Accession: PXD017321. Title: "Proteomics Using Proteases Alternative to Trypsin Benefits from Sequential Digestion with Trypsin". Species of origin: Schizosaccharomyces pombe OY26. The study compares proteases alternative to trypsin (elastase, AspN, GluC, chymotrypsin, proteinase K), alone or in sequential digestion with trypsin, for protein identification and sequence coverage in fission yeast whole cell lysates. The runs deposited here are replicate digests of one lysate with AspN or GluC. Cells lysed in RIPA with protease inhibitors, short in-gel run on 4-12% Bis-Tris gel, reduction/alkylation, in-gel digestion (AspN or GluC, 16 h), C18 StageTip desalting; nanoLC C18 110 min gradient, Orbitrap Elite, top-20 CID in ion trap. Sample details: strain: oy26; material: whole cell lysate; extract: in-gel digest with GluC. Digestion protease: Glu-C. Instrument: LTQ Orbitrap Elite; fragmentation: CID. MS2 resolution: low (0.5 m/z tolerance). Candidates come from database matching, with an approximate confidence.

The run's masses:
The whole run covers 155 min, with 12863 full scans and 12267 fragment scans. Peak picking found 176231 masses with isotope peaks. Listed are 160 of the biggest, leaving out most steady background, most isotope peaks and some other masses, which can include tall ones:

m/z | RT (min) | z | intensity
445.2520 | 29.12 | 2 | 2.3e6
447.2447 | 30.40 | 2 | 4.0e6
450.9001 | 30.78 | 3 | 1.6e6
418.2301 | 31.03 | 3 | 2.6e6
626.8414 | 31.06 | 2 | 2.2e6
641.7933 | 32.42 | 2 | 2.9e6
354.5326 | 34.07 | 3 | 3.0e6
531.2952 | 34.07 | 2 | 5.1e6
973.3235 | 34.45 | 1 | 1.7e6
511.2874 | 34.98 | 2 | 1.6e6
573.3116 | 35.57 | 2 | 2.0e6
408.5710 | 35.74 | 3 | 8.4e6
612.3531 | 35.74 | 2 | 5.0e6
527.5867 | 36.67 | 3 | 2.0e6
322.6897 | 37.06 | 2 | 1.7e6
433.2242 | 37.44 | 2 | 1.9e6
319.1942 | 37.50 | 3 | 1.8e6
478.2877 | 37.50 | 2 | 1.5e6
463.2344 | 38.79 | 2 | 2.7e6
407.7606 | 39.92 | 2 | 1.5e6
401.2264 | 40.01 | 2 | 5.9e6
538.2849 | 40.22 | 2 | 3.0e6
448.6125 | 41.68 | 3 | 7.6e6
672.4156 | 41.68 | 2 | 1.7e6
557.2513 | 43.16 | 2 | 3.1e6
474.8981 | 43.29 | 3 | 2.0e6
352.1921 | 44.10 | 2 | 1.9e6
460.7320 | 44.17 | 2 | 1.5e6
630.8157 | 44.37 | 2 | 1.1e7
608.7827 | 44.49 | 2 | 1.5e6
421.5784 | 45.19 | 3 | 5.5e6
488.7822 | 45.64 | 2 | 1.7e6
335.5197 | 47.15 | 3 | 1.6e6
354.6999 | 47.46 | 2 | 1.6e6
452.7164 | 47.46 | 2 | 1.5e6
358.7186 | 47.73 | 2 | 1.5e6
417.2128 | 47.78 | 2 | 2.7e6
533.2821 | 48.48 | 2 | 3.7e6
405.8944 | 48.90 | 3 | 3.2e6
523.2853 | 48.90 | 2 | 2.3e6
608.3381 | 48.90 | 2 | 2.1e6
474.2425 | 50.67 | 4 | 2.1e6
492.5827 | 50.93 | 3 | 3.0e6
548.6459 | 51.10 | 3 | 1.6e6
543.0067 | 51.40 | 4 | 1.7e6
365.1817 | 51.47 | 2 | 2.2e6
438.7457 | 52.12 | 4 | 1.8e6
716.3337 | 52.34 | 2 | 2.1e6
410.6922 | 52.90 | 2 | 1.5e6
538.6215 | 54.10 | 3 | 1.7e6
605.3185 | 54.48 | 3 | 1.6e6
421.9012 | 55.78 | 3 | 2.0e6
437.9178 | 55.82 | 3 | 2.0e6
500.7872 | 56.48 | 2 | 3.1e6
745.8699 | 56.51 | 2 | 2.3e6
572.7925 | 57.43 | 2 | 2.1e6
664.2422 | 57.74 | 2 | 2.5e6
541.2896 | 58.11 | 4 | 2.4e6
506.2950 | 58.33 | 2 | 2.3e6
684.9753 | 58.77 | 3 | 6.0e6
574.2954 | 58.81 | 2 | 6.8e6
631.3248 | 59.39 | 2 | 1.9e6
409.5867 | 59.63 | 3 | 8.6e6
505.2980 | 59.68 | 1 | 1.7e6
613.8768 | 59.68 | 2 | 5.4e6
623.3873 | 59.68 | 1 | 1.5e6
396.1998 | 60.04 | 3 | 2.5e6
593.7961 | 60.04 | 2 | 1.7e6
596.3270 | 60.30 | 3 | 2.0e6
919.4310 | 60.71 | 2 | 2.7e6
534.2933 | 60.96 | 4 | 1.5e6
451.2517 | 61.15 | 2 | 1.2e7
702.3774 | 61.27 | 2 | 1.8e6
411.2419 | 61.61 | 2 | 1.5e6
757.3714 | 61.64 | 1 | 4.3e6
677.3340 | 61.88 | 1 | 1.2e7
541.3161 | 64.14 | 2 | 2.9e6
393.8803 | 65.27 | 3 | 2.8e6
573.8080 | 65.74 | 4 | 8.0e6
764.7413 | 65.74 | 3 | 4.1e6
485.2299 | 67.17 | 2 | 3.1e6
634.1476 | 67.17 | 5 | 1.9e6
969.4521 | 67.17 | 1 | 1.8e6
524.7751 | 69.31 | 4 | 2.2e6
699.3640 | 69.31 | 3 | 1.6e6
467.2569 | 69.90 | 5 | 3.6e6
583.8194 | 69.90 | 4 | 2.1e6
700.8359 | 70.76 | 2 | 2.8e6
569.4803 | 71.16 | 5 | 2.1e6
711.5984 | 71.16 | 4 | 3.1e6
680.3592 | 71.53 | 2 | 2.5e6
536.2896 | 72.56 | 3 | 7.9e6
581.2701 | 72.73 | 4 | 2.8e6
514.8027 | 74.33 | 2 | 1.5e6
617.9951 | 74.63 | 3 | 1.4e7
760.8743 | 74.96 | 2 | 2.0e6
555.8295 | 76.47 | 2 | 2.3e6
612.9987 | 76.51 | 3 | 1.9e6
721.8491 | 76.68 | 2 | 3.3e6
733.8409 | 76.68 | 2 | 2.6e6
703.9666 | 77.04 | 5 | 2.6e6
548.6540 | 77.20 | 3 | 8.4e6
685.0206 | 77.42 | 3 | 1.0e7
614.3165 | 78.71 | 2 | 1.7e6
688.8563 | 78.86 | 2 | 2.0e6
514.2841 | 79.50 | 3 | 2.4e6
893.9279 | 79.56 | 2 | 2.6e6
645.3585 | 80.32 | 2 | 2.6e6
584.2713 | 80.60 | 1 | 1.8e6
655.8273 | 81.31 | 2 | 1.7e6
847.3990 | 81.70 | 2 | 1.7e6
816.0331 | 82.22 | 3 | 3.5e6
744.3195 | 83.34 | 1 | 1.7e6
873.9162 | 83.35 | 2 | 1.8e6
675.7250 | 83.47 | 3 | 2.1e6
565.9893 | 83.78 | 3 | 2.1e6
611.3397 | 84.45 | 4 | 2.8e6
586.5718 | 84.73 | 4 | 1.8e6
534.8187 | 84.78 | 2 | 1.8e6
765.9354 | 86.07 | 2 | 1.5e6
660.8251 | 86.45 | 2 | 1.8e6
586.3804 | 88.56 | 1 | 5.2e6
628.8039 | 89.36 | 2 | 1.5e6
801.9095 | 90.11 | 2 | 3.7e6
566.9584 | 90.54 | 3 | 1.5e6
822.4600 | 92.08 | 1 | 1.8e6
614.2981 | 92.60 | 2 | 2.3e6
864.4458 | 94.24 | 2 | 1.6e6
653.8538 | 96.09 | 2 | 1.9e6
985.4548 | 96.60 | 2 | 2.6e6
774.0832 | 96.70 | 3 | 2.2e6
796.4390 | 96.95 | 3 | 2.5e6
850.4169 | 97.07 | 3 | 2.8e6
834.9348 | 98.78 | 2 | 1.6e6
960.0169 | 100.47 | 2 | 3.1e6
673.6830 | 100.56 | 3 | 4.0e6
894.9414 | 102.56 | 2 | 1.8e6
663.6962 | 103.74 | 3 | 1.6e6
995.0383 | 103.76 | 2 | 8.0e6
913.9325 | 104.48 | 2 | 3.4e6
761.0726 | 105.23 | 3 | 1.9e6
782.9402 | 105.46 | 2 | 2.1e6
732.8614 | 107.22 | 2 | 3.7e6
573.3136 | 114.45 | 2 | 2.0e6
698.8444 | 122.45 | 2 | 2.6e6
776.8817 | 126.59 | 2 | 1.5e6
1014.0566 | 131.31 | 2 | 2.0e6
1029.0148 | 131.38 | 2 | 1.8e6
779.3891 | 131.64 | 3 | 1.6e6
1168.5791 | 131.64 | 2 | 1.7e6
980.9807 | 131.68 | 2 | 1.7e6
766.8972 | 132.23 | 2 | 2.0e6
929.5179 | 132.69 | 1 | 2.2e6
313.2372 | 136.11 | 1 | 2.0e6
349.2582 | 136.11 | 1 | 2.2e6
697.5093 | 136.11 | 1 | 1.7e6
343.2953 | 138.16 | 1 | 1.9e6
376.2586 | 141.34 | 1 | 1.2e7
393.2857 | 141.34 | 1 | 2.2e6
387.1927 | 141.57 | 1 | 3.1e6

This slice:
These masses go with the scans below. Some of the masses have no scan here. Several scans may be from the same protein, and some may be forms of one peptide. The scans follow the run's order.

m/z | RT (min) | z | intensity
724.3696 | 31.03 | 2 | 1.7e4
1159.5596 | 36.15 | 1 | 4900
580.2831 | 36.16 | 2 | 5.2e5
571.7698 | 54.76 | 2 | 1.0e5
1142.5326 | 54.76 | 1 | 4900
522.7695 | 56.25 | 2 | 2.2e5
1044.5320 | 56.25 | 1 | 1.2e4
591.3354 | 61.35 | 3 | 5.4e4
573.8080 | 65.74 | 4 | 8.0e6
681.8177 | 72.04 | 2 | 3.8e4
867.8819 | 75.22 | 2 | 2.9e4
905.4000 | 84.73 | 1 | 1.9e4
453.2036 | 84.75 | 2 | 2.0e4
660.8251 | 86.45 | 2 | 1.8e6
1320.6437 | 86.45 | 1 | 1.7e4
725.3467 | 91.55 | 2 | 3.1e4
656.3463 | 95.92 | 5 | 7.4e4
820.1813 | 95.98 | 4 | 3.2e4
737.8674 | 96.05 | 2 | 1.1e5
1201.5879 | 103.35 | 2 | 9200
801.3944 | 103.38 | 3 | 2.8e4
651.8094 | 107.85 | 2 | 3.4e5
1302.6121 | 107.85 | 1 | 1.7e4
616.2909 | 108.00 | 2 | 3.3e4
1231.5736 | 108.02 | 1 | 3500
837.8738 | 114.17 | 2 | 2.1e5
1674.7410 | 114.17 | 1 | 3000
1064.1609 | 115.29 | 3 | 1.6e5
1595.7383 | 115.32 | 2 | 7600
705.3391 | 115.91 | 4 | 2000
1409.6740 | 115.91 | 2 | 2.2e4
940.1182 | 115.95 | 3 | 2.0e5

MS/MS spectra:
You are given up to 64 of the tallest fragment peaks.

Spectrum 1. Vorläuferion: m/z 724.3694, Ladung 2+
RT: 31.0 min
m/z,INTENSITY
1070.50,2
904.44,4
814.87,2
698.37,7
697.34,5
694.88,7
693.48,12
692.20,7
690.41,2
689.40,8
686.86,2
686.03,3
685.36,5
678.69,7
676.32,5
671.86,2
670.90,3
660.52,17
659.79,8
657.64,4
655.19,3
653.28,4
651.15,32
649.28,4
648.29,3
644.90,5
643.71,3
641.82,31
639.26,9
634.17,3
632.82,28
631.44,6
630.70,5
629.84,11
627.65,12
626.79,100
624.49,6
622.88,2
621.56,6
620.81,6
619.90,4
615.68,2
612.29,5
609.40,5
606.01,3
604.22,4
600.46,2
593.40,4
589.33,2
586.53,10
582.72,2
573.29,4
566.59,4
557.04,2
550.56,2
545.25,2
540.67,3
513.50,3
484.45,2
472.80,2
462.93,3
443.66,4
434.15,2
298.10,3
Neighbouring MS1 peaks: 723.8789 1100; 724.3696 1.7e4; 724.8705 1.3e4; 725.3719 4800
Best candidate: no confident match

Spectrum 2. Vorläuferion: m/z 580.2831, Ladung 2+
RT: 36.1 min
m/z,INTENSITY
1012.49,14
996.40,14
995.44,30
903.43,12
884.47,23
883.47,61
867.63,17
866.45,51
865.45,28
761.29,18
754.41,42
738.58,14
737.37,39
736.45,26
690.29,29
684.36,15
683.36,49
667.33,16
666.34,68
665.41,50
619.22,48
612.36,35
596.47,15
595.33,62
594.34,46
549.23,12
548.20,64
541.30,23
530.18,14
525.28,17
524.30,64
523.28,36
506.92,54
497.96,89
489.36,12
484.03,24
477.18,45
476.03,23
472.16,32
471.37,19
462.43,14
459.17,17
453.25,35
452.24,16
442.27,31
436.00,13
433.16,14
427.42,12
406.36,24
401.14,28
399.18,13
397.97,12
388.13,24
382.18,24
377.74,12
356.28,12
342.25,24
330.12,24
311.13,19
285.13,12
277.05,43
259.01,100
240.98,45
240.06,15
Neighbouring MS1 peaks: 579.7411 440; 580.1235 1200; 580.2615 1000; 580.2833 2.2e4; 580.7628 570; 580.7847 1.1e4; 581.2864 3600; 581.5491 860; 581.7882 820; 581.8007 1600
Best candidate: QKAAAAAAAEEE [very strong]
Ions assigned: 548.20 -> y5; 883.47 -> b10; 506.92 -> b11++; 665.41 -> b8-H2O; 683.36 -> b8; 619.22 -> y6; 594.34 -> b7-H2O; 477.18 -> y4; 277.05 -> y2; 754.41 -> b9; 523.28 -> b6-H2O; 612.36 -> b7; 453.25 -> b5-NH3; 442.27 -> a5 or b10++; 690.29 -> y7; 865.45 -> b10-H2O; 736.45 -> b9-H2O; 382.18 -> b4-NH3; 388.13 -> y3-H2O; 541.30 -> b6; 884.47 -> b10 isotope; 311.13 -> b3-NH3; 761.29 -> y8; 459.17 -> y4-H2O; 452.24 -> b5-H2O; 684.36 -> b8 isotope; 240.06 -> b2-NH3; 530.18 -> y5-H2O; 1012.49 -> b11; 399.18 -> b4; 903.43 -> y10; 549.23 -> y5 isotope

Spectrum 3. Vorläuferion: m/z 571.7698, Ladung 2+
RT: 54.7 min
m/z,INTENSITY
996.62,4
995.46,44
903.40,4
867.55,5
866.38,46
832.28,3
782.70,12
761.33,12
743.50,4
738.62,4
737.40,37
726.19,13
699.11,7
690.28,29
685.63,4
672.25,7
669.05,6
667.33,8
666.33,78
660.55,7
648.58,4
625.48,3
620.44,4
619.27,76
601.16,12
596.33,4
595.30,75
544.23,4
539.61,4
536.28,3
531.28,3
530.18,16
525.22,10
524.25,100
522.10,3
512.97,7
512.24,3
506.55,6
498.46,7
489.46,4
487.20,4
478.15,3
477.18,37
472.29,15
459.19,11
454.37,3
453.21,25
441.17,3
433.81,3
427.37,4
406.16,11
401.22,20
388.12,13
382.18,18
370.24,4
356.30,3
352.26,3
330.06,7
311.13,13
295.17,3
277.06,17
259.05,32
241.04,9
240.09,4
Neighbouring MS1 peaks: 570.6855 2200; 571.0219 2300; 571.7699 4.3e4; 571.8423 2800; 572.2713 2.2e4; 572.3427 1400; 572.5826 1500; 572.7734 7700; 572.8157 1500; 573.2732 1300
Relative to scan 2, this peptide measures about 17.03 Da lighter. Shared peaks include that scan's y2, y4, y6, y7, y8 and y10. Moved by the same mass: that scan's b4 to 382.18, b6 to 524.25, b7 to 595.30, b8 to 666.33, b9 to 737.40.
Best candidate: [Gln->pyro-Glu]-QKAAAAAAAEEE [very strong]
Ions assigned: 524.25 -> b6; 666.33 -> b8; 619.27 -> y6; 595.30 -> b7; 866.38 -> b10; 995.46 -> b11; 737.40 -> b9; 477.18 -> y4; 259.05 -> y2-H2O; 690.28 -> y7; 453.21 -> b5; 382.18 -> b4; 277.06 -> y2; 530.18 -> y5-H2O; 311.13 -> b3; 388.12 -> y3-H2O; 601.16 -> y6-H2O; 761.33 -> y8; 406.16 -> y3; 459.19 -> y4-H2O; 525.22 -> b6 isotope; 667.33 -> b8 isotope; 672.25 -> y7-H2O; 867.55 -> b10 isotope; 596.33 -> b7 isotope; 903.40 -> y10; 240.09 -> b2; 620.44 -> y6 isotope; 996.62 -> b11 isotope; 531.28 -> y5-H2O isotope; 454.37 -> b5 isotope; 478.15 -> y4 isotope; 832.28 -> y9

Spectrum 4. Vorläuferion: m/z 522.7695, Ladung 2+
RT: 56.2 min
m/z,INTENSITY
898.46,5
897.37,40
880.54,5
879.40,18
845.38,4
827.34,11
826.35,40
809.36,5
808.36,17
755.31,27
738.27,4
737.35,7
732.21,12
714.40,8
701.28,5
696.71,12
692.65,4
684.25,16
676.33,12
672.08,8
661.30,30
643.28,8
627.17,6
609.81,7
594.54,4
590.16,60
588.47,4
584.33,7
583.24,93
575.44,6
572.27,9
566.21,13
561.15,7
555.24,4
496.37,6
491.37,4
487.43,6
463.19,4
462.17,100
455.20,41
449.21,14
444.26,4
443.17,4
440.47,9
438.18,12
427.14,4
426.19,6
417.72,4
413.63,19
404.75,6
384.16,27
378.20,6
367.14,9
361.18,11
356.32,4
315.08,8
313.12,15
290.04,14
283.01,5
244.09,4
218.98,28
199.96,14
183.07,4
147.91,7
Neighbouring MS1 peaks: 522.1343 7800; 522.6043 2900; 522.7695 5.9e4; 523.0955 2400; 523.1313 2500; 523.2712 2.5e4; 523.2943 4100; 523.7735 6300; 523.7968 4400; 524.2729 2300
Best candidate: AQLAAQTAAAE [very strong]
Ions assigned: 462.17 -> y5; 583.24 -> b6; 590.16 -> y6; 455.20 -> b5; 826.35 -> b9; 897.37 -> b10; 661.30 -> y7; 218.98 -> y2; 384.16 -> b4; 755.31 -> b8; 879.40 -> b10-H2O; 808.36 -> b9-H2O; 684.25 -> b7; 313.12 -> b3; 290.04 -> y3; 199.96 -> b2; 566.21 -> b6-NH3; 732.21 -> y8; 438.18 -> b5-NH3; 361.18 -> y4; 367.14 -> b4-NH3; 572.27 -> y6-H2O; 643.28 -> y7-H2O; 584.33 -> b6 isotope; 737.35 -> b8-H2O; 147.91 -> y1; 880.54 -> b10-H2O isotope; 898.46 -> b10 isotope; 845.38 -> y9; 463.19 -> y5 isotope; 555.24 -> a6; 183.07 -> b2-NH3

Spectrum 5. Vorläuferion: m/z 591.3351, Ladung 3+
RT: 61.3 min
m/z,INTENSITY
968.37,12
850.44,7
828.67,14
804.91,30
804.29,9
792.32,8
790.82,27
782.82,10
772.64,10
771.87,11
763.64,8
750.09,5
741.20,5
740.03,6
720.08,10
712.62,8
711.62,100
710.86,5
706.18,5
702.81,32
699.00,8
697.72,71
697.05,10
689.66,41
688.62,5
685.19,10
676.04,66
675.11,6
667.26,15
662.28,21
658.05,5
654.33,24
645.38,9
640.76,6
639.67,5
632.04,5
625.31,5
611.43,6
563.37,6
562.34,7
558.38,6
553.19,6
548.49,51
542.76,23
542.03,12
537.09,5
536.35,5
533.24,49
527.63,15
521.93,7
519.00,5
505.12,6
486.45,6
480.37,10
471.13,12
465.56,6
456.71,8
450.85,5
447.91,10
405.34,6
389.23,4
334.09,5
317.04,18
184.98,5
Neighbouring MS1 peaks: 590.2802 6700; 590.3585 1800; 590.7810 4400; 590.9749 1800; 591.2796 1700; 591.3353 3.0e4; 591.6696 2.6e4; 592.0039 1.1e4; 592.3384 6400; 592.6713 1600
Best candidate: VLRLRGNISRTTAWE [weak]
Ions assigned: 702.81 -> y12++; 480.37 -> b13+++; 720.08 -> b13++; 850.44 -> y7; 334.09 -> y2

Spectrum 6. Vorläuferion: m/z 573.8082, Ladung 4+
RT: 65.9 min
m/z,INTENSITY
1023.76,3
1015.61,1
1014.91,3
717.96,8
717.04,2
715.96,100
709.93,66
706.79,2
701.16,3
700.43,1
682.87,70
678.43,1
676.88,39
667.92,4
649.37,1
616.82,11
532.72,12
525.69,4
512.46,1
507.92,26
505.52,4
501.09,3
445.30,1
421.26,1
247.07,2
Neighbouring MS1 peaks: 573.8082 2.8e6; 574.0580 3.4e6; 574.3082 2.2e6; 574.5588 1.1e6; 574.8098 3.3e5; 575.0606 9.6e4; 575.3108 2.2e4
Best candidate: none found

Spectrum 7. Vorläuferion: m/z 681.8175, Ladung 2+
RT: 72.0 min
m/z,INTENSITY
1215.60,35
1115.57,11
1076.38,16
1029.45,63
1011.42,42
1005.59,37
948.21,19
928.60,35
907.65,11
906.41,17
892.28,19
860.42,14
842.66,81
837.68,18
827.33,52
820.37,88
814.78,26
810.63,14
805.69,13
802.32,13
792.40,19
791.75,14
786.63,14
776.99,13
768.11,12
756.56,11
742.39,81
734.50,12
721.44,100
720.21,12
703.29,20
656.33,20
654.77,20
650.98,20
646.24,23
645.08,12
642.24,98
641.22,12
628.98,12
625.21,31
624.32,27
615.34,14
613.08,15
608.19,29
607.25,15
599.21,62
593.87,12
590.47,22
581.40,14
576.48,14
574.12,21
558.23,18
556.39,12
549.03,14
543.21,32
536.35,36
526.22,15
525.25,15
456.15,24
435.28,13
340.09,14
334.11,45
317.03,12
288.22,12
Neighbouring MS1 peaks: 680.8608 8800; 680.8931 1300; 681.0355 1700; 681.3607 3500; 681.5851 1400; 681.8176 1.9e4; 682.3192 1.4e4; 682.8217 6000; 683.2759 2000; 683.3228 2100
Best candidate: NATAGQVGQTTWE [very strong]
Ions assigned: 721.44 -> y6; 642.24 -> b7; 820.37 -> y7; 1029.45 -> b11; 827.33 -> b9; 334.11 -> y2; 1011.42 -> b11-H2O; 1005.59 -> y9; 536.35 -> y4; 928.60 -> b10; 1215.60 -> b12; 543.21 -> b6; 624.32 -> b7-H2O; 646.24 -> y5-H2O; 703.29 -> y6-H2O; 1076.38 -> y10; 526.22 -> b6-NH3; 525.25 -> b6-H2O; 340.09 -> b4-H2O; 435.28 -> y3; 802.32 -> y7-H2O

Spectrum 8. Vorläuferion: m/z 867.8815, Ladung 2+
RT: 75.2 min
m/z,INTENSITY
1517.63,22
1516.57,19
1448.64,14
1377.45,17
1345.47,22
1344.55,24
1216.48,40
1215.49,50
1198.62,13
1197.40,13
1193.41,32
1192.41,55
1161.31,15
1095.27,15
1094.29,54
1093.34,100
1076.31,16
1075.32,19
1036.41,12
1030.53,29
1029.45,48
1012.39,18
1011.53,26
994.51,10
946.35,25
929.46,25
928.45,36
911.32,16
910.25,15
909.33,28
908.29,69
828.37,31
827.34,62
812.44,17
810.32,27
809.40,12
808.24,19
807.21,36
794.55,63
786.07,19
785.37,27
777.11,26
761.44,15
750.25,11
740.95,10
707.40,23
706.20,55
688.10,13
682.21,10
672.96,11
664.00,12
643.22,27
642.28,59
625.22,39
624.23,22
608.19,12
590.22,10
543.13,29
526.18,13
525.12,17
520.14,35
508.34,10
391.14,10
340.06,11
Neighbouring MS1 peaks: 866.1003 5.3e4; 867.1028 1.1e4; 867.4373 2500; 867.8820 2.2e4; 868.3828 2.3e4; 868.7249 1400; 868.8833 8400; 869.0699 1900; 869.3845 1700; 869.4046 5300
Relative to scan 7, the neutral mass is about 372.13 Da heavier. Recurring here: that scan's b6, b7, b9, b10, b11 and b12. Moved by the same mass: scan 7's y2 to 706.20 (y6 here), y3 to 807.21 (y7 here), y4 to 908.29 (y8 here), y6 to 1093.34 (y10 here), y7 to 1192.41 (y11 here).
Best candidate: NATAGQVGQTTWEGDAE [very strong]
Ions assigned: 1093.34 -> y10; 908.29 -> y8; 827.34 -> b9; 642.28 -> b7; 1192.41 -> y11; 706.20 -> y6; 1094.29 -> y10 isotope; 1215.49 -> b12; 1029.45 -> b11; 1216.48 -> b12 isotope; 625.22 -> b7-NH3; 928.45 -> b10; 807.21 -> y7; 520.14 -> y5; 1193.41 -> y11 isotope; 828.37 -> b9 isotope; 1030.53 -> b11 isotope; 543.13 -> b6; 909.33 -> y8 isotope; 810.32 -> b9-NH3; 643.22 -> b7 isotope; 929.46 -> b10 isotope; 1344.55 -> b13; 707.40 -> y6 isotope; 1345.47 -> b13 isotope; 624.23 -> b7-H2O; 808.24 -> y7 isotope; 1516.57 -> b15; 1377.45 -> y13; 525.12 -> b6-H2O; 911.32 -> b10-NH3; 1448.64 -> y14; 1036.41 -> y9; 340.06 -> b4-H2O; 391.14 -> y4; 682.21 -> b8-NH3

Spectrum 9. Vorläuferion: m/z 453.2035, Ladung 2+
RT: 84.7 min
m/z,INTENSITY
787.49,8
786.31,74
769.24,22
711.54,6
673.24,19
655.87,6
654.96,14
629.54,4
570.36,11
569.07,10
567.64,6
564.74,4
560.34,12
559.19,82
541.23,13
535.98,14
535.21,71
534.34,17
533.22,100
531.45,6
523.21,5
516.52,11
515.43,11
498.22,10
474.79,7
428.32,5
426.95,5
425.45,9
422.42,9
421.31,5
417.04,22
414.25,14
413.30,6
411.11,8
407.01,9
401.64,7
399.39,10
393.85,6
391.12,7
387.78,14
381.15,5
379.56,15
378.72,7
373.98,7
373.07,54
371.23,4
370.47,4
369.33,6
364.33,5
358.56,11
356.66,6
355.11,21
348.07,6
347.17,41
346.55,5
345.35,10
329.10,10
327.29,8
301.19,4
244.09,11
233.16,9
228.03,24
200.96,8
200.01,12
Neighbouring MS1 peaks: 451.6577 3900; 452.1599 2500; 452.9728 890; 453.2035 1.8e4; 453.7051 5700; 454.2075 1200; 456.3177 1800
Best candidate: GDAEWNIT [very strong]
Ions assigned: 533.22 -> y4; 559.19 -> b5; 786.31 -> b7; 373.07 -> b4; 347.17 -> y3; 769.24 -> b7-NH3; 355.11 -> b4-H2O; 673.24 -> b6; 534.34 -> y4 isotope; 541.23 -> b5-H2O; 560.34 -> b5 isotope; 244.09 -> b3; 233.16 -> y2; 787.49 -> b7 isotope; 373.98 -> b4 isotope

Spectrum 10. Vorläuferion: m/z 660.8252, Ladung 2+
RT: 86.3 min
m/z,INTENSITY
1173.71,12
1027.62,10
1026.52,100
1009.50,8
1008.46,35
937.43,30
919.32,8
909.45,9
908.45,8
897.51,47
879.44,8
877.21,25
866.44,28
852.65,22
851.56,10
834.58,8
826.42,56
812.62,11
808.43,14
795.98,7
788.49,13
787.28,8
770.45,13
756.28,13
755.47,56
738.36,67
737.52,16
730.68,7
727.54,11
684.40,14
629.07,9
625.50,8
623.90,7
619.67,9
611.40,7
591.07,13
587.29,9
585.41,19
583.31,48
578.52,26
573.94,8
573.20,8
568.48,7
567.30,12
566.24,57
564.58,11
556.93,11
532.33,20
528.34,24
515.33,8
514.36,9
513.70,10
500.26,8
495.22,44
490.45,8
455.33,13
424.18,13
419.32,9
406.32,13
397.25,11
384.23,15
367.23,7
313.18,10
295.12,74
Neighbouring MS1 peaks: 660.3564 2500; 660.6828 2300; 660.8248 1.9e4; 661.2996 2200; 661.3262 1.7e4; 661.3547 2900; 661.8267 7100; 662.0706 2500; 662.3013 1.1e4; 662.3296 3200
Relative to scan 4, the neutral mass is about 276.11 Da heavier. The peaks in common include that scan's b3, b4, b5, b6, b7, b8, b9 and b10. Shifted by that mass: scan 4's y1 to 424.18 (y3 here), y2 to 495.22 (y4 here), y3 to 566.24 (y5 here), y5 to 738.36 (y7 here), y6 to 866.44 (y8 here).
Best candidate: AQLAAQTAAAEFE [very strong]
Ions assigned: 1026.52 -> b11; 295.12 -> y2; 738.36 -> y7; 566.24 -> y5; 826.42 -> b9; 755.47 -> b8; 583.31 -> b6; 897.51 -> b10; 495.22 -> y4; 1008.46 -> y10; 937.43 -> y9; 866.44 -> y8; 384.23 -> b4; 808.43 -> b9-H2O; 684.40 -> b7; 455.33 -> b5; 756.28 -> b8 isotope; 424.18 -> y3; 567.30 -> y5 isotope; 1173.71 -> b12; 1027.62 -> b11 isotope; 313.18 -> b3; 879.44 -> b10-H2O; 367.23 -> b4-NH3

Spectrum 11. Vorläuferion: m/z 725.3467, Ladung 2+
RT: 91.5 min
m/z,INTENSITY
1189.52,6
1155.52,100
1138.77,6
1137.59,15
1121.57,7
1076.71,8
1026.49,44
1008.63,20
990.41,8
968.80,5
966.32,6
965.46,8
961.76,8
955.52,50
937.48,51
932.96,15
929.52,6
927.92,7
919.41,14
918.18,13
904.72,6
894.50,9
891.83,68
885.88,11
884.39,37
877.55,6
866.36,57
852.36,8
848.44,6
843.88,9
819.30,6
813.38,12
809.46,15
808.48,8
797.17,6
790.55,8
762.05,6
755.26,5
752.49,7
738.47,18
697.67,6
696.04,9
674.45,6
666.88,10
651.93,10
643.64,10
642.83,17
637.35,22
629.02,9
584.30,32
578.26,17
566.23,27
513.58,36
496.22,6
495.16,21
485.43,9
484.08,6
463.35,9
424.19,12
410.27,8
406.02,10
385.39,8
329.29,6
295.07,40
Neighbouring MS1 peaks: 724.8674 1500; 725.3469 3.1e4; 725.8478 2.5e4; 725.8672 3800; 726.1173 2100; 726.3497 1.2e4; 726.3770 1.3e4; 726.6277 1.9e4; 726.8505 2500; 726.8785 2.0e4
Relative to scan 10, this peptide measures about 129.04 Da heavier. Shared peaks include scan 10's y2, y4, y5, y7, y8 and y9. Moved by the same mass: scan 10's b5 to 584.30 (b6 here), b7 to 813.38 (b8 here), b8 to 884.39 (b9 here), b9 to 955.52 (b10 here), b10 to 1026.49 (b11 here).
Best candidate: EAQLAAQTAAAEFE [very strong]
Ions assigned: 1155.52 -> b12; 866.36 -> y8; 937.48 -> y9; 955.52 -> b10; 1026.49 -> b11; 295.07 -> y2; 884.39 -> b9; 584.30 -> b6; 566.23 -> y5; 637.35 -> y6; 495.16 -> y4; 1008.63 -> y10 or b11-H2O; 738.47 -> y7; 1137.59 -> b12-H2O; 919.41 -> y9-H2O; 813.38 -> b8; 424.19 -> y3 or b4-H2O; 990.41 -> y10-H2O; 1121.57 -> y11; 1138.77 -> b12-H2O isotope; 848.44 -> y8-H2O

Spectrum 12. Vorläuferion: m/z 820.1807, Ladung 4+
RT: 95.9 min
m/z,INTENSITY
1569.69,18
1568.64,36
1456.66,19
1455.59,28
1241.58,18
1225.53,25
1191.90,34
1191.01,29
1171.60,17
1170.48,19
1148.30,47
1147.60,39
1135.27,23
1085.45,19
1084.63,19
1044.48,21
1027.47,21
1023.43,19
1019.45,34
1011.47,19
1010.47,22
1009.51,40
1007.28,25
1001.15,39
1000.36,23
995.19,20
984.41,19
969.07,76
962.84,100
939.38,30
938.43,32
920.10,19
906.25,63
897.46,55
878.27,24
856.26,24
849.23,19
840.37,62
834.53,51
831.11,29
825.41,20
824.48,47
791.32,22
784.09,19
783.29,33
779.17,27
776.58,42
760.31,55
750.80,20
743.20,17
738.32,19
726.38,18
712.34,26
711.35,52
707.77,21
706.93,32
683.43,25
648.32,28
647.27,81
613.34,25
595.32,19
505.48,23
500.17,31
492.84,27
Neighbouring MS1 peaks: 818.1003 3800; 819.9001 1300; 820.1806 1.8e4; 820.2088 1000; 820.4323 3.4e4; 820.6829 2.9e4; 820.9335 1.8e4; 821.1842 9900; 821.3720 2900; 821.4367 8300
Best candidate: SIARPSVLNATDDDIKNLLAADSHIGSKNLE [very strong]
Ions assigned: 962.84 -> b18++; 647.27 -> y6; 906.25 -> b17++; 897.46 -> y8; 760.31 -> y7; 711.35 -> b7; 824.48 -> b8; 1009.51 -> b10; 1147.60 -> b22++; 1568.64 -> b15; 1019.45 -> b19++; 938.43 -> b9; 1191.01 -> b23++; 1455.59 -> b14; 648.32 -> y6 isotope; 492.84 -> y9++; 712.34 -> b7 isotope; 613.34 -> b12++; 1225.53 -> b12; 505.48 -> b10++; 1135.27 -> y21++; 791.32 -> y15++; 1010.47 -> b10 isotope; 1044.48 -> b30+++; 1027.47 -> y19++; 825.41 -> b8 isotope; 1084.63 -> y20++; 1170.48 -> y11; 1456.66 -> b14 isotope; 984.41 -> y9; 595.32 -> b6-NH3; 849.23 -> b16++; 1569.69 -> b15 isotope; 1241.58 -> y12; 1171.60 -> y11 isotope

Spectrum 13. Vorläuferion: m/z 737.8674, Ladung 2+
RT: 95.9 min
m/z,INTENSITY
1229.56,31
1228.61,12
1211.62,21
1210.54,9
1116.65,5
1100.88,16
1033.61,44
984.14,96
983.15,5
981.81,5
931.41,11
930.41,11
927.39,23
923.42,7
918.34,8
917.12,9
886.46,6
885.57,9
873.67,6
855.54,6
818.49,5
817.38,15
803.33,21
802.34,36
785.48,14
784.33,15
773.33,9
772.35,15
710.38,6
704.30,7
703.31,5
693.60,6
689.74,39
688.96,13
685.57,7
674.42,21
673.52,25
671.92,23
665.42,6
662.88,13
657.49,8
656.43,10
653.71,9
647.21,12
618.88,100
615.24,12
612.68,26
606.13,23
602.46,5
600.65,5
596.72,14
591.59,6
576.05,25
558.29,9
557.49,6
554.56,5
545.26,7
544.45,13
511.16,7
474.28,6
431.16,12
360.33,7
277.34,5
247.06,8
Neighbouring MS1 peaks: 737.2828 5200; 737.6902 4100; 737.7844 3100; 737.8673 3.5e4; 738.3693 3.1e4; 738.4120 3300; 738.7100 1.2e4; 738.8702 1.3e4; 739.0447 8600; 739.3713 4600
Best candidate: VTDSAAGTVDPTILD [very strong]
Ions assigned: 802.34 -> b9; 673.52 -> y6; 803.33 -> b9 isotope; 784.33 -> b9-H2O; 772.35 -> y7; 1228.61 -> b13; 930.41 -> y9; 558.29 -> y5; 1210.54 -> b13-H2O; 773.33 -> y7 isotope; 247.06 -> y2; 360.33 -> y3; 855.54 -> y8-H2O; 474.28 -> b5; 602.46 -> b7; 703.31 -> b8

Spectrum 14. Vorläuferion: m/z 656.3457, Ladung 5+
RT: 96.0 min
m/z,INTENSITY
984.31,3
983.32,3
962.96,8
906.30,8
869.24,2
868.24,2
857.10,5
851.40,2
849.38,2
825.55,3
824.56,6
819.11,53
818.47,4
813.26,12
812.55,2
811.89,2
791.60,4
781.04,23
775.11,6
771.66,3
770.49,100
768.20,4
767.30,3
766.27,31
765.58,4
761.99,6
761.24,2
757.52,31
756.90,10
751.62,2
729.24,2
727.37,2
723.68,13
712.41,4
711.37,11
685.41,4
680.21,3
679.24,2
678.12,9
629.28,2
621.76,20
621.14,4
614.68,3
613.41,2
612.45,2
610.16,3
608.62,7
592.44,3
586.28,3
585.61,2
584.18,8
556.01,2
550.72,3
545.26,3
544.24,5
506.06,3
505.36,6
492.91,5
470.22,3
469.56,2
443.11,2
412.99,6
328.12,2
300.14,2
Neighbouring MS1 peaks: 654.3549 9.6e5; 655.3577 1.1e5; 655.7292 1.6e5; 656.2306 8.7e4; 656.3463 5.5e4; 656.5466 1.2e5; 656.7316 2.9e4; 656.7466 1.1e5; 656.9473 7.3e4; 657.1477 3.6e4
Same neutral mass as scan 12, at another charge and at about the same time. The peaks in common include scan 12's b7, b8, b17++ and y15++.
Best candidate: SIARPSVLNATDDDIKNLLAADSHIGSKNLE [very strong]
Ions assigned: 819.11 -> y23+++; 757.52 -> y21+++; 781.04 -> y22+++; 621.76 -> y12++; 723.68 -> y20+++; 711.37 -> b7; 678.12 -> y13++; 906.30 -> b17++; 824.56 -> b8; 712.41 -> b7 isotope; 791.60 -> y15++; 825.55 -> b8 isotope

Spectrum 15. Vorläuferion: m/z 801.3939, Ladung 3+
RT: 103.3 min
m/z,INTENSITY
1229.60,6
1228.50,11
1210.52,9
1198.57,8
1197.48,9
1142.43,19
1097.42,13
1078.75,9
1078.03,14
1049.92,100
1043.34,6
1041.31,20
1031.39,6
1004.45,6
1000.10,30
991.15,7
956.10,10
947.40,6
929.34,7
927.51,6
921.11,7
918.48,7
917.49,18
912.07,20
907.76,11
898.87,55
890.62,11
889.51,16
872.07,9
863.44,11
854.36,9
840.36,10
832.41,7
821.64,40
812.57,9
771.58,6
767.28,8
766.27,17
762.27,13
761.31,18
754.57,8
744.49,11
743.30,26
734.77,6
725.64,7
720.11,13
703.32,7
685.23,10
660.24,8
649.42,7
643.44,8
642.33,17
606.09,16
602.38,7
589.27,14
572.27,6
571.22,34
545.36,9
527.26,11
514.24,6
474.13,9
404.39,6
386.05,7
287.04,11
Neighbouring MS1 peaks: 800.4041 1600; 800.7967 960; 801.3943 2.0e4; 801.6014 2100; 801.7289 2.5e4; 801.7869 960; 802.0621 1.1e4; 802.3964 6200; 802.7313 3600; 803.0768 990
Relative to scan 13, this peptide measures about 927.44 Da heavier. Shared peaks include scan 13's b5, b7, b8 and b13.
Best candidate: VTDSAAGTVDPTILDNATAGQVGQT [strong]
Ions assigned: 1049.92 -> b22++; 898.87 -> b19-H2O++; 821.64 -> b17++; 571.22 -> y6-H2O; 1000.10 -> b21++; 743.30 -> y8-H2O; 1142.43 -> b24++; 761.31 -> y8; 917.49 -> b10; 642.33 -> y7-H2O; 1078.03 -> b23++; 589.27 -> y6; 1097.42 -> b12-H2O; 720.11 -> b15-H2O++; 527.26 -> b6-H2O; 287.04 -> y3-H2O; 744.49 -> y8-H2O isotope; 907.76 -> b19++; 1228.50 -> b13; 685.23 -> b8-H2O; 1210.52 -> b13-H2O; 872.07 -> b18++; 474.13 -> b5; 545.36 -> b6; 812.57 -> b17-H2O++; 643.44 -> y7-H2O isotope; 660.24 -> y7; 991.15 -> b21-H2O++; 703.32 -> b8; 929.34 -> y10-NH3; 602.38 -> b7; 918.48 -> b10 isotope; 832.41 -> y9; 514.24 -> y5-H2O; 1229.60 -> b13 isotope; 1043.34 -> y11-H2O; 404.39 -> y4

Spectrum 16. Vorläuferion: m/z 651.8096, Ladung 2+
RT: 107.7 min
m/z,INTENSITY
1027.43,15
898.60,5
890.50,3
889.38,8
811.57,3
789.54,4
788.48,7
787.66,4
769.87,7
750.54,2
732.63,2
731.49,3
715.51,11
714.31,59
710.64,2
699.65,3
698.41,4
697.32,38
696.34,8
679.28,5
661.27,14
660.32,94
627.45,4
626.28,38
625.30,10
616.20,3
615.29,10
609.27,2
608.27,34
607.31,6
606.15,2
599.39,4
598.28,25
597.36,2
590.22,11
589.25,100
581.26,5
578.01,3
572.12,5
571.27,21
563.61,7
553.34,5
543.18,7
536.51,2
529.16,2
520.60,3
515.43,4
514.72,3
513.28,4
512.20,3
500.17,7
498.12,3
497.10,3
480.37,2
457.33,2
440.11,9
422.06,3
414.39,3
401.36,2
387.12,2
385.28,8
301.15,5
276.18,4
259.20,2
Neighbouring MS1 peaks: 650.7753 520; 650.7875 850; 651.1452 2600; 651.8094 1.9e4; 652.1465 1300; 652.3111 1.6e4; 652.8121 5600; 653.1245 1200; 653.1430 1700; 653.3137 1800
Best candidate: WNITGAAPSEWA [very strong]
Ions assigned: 589.25 -> y5; 660.32 -> y6; 714.31 -> b7; 697.32 -> b7-NH3; 626.28 -> b6-NH3; 571.27 -> y5-H2O; 1027.43 -> b10; 661.27 -> y6 isotope; 590.22 -> y5 isotope; 615.29 -> a6; 625.30 -> b6-H2O; 889.38 -> y9; 696.34 -> b7-H2O; 301.15 -> b2; 698.41 -> b7-NH3 isotope; 276.18 -> y2; 627.45 -> b6-NH3 isotope; 890.50 -> y9 isotope; 498.12 -> b4-NH3; 387.12 -> y3-H2O

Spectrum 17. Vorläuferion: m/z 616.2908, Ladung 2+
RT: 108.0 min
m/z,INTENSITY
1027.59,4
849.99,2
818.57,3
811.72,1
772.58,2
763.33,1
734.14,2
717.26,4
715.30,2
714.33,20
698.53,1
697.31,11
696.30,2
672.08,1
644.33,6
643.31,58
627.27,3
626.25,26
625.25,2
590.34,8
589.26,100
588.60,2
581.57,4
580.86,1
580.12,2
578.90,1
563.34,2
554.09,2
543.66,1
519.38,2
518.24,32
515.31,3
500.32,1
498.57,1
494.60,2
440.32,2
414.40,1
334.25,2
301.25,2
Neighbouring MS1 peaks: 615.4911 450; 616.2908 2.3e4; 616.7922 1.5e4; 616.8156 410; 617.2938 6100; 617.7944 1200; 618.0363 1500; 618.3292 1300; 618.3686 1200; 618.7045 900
Compared with scan 16, this peptide measures about 71.04 Da lighter. Shared peaks include that scan's b7. Moved by the same mass: that scan's y5 to 518.24 (y4 here), y6 to 589.26 (y5 here), y9 to 818.57 (y8 here).
Best candidate: WNITGAAPSEW [very strong]
Ions assigned: 589.26 -> y5; 643.31 -> b6; 518.24 -> y4; 626.25 -> b6-NH3; 714.33 -> b7; 697.31 -> b7-NH3; 590.34 -> y5 isotope; 644.33 -> b6 isotope; 717.26 -> y7; 627.27 -> b6-NH3 isotope; 818.57 -> y8; 515.31 -> b4; 625.25 -> b6-H2O; 715.30 -> b7 isotope; 696.30 -> b7-H2O; 519.38 -> y4 isotope

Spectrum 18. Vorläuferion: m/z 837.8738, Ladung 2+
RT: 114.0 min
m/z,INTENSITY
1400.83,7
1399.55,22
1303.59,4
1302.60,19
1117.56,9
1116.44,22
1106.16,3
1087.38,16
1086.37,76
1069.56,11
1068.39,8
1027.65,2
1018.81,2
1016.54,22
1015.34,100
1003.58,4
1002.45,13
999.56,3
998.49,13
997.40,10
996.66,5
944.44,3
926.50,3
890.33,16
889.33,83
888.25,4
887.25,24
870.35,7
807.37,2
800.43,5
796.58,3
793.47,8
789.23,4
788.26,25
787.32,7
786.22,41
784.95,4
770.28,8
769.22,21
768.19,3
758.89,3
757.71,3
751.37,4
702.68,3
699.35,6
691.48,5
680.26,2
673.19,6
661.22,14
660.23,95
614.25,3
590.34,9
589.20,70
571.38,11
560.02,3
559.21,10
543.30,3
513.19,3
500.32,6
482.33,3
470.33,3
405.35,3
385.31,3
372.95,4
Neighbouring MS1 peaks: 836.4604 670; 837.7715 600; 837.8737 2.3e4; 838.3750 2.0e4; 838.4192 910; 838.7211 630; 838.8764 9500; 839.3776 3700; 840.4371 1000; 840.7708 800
Compared with scan 16, the neutral mass is about 372.13 Da heavier. Recurring here: scan 16's y5, y6 and y9. Shifted by that mass: that scan's b2 to 673.19 (b6 here), b7 to 1086.37 (b11 here), b10 to 1399.55 (b14 here).
Best candidate: GDAEWNITGAAPSEWA [very strong]
Ions assigned: 1015.34 -> b10; 660.23 -> y6; 889.33 -> y9; 1086.37 -> b11; 589.20 -> y5; 786.22 -> b7; 788.26 -> y8; 887.25 -> b8; 1016.54 -> b10 isotope; 1116.44 -> y11; 1399.55 -> b14; 769.22 -> b7-NH3; 1302.60 -> y12; 890.33 -> y9 isotope; 1087.38 -> b11 isotope; 661.22 -> y6 isotope; 998.49 -> b10-NH3; 1002.45 -> y10; 997.40 -> b10-H2O; 559.21 -> b5; 590.34 -> y5 isotope; 1117.56 -> y11 isotope; 1068.39 -> b11-H2O; 787.32 -> b7 isotope; 870.35 -> b8-NH3; 673.19 -> b6; 372.95 -> b4; 1003.58 -> y10 isotope; 888.25 -> b8 isotope; 789.23 -> y8 isotope; 1303.59 -> y12 isotope; 944.44 -> b9; 999.56 -> b10-NH3 isotope; 768.19 -> b7-H2O; 560.02 -> b5 isotope

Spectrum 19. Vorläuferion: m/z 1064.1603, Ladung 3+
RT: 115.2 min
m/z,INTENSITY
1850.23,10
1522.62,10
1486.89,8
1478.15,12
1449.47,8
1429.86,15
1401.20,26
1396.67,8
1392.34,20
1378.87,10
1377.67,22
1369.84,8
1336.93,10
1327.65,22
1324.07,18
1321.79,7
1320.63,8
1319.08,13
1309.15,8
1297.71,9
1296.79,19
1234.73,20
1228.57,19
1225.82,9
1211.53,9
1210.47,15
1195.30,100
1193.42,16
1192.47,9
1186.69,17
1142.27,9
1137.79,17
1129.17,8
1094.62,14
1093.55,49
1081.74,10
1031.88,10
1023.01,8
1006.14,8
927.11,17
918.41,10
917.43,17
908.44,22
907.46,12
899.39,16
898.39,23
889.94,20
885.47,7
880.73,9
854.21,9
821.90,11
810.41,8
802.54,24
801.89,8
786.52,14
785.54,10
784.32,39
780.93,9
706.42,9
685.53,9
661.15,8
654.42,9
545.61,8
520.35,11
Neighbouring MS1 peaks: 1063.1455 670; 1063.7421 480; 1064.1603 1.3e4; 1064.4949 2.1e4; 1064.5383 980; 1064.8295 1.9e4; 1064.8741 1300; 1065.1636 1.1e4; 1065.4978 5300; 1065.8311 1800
Relative to scan 15, this peptide measures about 788.30 Da heavier. Shared peaks include scan 15's b10, b13, b19++ and b24++. Moved by the same mass: that scan's y6 to 1377.67 (y13 here).
Best candidate: VTDSAAGTVDPTILDNATAGQVGQTTWEGDAE [strong]
Ions assigned: 1195.30 -> y23++; 1093.55 -> y10; 784.32 -> b9-H2O; 802.54 -> b9; 1377.67 -> y13; 908.44 -> y8; 1228.57 -> b13; 917.43 -> b10; 927.11 -> b20-H2O++; 1094.62 -> y10 isotope; 907.46 -> b19++; 520.35 -> y5; 918.41 -> b10 isotope; 1522.62 -> b31++; 1142.27 -> b24++; 1192.47 -> y11 or b25++; 706.42 -> y6; 1320.63 -> y12; 801.89 -> y16-H2O++; 1321.79 -> y12 isotope

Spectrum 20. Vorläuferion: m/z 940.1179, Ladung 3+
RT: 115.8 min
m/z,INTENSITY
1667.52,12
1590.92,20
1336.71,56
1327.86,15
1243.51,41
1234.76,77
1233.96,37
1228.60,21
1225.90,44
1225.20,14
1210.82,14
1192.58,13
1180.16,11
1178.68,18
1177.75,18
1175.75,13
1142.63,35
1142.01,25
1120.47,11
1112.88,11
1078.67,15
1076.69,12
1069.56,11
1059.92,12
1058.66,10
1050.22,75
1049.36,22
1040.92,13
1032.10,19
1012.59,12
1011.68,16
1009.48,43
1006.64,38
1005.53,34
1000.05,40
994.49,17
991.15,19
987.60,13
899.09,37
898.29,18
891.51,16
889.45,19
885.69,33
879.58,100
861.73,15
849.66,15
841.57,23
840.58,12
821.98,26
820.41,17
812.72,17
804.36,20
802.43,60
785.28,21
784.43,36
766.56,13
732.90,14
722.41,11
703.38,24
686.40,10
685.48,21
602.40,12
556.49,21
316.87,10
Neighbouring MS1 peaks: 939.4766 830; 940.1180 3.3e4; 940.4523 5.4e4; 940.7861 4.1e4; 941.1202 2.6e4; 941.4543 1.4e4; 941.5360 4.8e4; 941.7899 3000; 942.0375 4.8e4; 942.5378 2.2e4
Against scan 19, the neutral mass is about 372.13 Da lighter. The peaks in common include that scan's b9, b13 and b24++. Shifted by that mass: that scan's y13 to 1005.53 (y9 here).
Best candidate: VTDSAAGTVDPTILDNATAGQVGQTTWE [strong]
Ions assigned: 802.43 -> b9; 1243.51 -> b26++; 1000.05 -> b21++; 784.43 -> b9-H2O; 1005.53 -> y9; 1142.01 -> b24++; 703.38 -> b8; 685.48 -> b8-H2O; 1228.60 -> b13; 785.28 -> b9-H2O isotope; 1590.92 -> y15; 991.15 -> b21-H2O++; 889.45 -> a10; 1177.75 -> y11; 820.41 -> y7; 812.72 -> b17-H2O++; 1192.58 -> b25++; 1076.69 -> y10; 602.40 -> b7; 686.40 -> b8-H2O isotope

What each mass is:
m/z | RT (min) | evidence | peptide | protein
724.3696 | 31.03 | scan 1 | unknown | -
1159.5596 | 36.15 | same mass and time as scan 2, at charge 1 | QKAAAAAAAEEE | rps002
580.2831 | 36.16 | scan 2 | QKAAAAAAAEEE | rps002
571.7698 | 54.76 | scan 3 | [Gln->pyro-Glu]-QKAAAAAAAEEE | rps002
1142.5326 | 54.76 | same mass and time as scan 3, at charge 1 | [Gln->pyro-Glu]-QKAAAAAAAEEE | rps002
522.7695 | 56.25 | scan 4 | AQLAAQTAAAE | rps002
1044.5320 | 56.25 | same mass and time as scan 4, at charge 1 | AQLAAQTAAAE | rps002
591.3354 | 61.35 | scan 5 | VLRLRGNISRTTAWE (uncertain) | rps002, if the peptide is right
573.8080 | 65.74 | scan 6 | unknown | -
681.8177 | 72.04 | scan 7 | NATAGQVGQTTWE | rps002
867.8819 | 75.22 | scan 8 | NATAGQVGQTTWEGDAE | rps002
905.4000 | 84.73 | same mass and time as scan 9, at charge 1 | GDAEWNIT | rps002
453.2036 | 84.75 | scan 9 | GDAEWNIT | rps002
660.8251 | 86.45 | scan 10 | AQLAAQTAAAEFE | rps002
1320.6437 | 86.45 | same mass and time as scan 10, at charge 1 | AQLAAQTAAAEFE | rps002
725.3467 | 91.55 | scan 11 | EAQLAAQTAAAEFE | rps002
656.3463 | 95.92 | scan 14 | SIARPSVLNATDDDIKNLLAADSHIGSKNLE | rps002
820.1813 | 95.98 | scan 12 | SIARPSVLNATDDDIKNLLAADSHIGSKNLE | rps002
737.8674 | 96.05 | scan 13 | VTDSAAGTVDPTILD | rps002
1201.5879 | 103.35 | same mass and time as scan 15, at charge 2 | VTDSAAGTVDPTILDNATAGQVGQT | rps002
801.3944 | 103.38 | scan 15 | VTDSAAGTVDPTILDNATAGQVGQT | rps002
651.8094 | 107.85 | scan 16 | WNITGAAPSEWA | rps002
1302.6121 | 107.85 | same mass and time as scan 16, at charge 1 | WNITGAAPSEWA | rps002
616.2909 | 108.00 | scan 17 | WNITGAAPSEW | rps002
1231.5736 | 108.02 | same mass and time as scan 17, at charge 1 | WNITGAAPSEW | rps002
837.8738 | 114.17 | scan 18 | GDAEWNITGAAPSEWA | rps002
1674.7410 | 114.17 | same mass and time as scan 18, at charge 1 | GDAEWNITGAAPSEWA | rps002
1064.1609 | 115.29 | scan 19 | VTDSAAGTVDPTILDNATAGQVGQTTWEGDAE | rps002
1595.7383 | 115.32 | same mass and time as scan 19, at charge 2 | VTDSAAGTVDPTILDNATAGQVGQTTWEGDAE | rps002
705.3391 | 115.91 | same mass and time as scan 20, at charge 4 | VTDSAAGTVDPTILDNATAGQVGQTTWE | rps002
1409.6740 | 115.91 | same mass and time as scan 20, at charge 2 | VTDSAAGTVDPTILDNATAGQVGQTTWE | rps002
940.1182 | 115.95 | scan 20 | VTDSAAGTVDPTILDNATAGQVGQTTWE | rps002

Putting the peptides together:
- Scans 2, 3, 4, 7, 8, 9, 10, 11, 12, 13, 14, 15, 16, 17, 18, 19 and 20: 15 peptides of Small ribosomal subunit protein uS2B (rps002, Q9P546). These scans cover residues 4-34 and 219-287 of its 287 residues. Scan 5 may belong here too.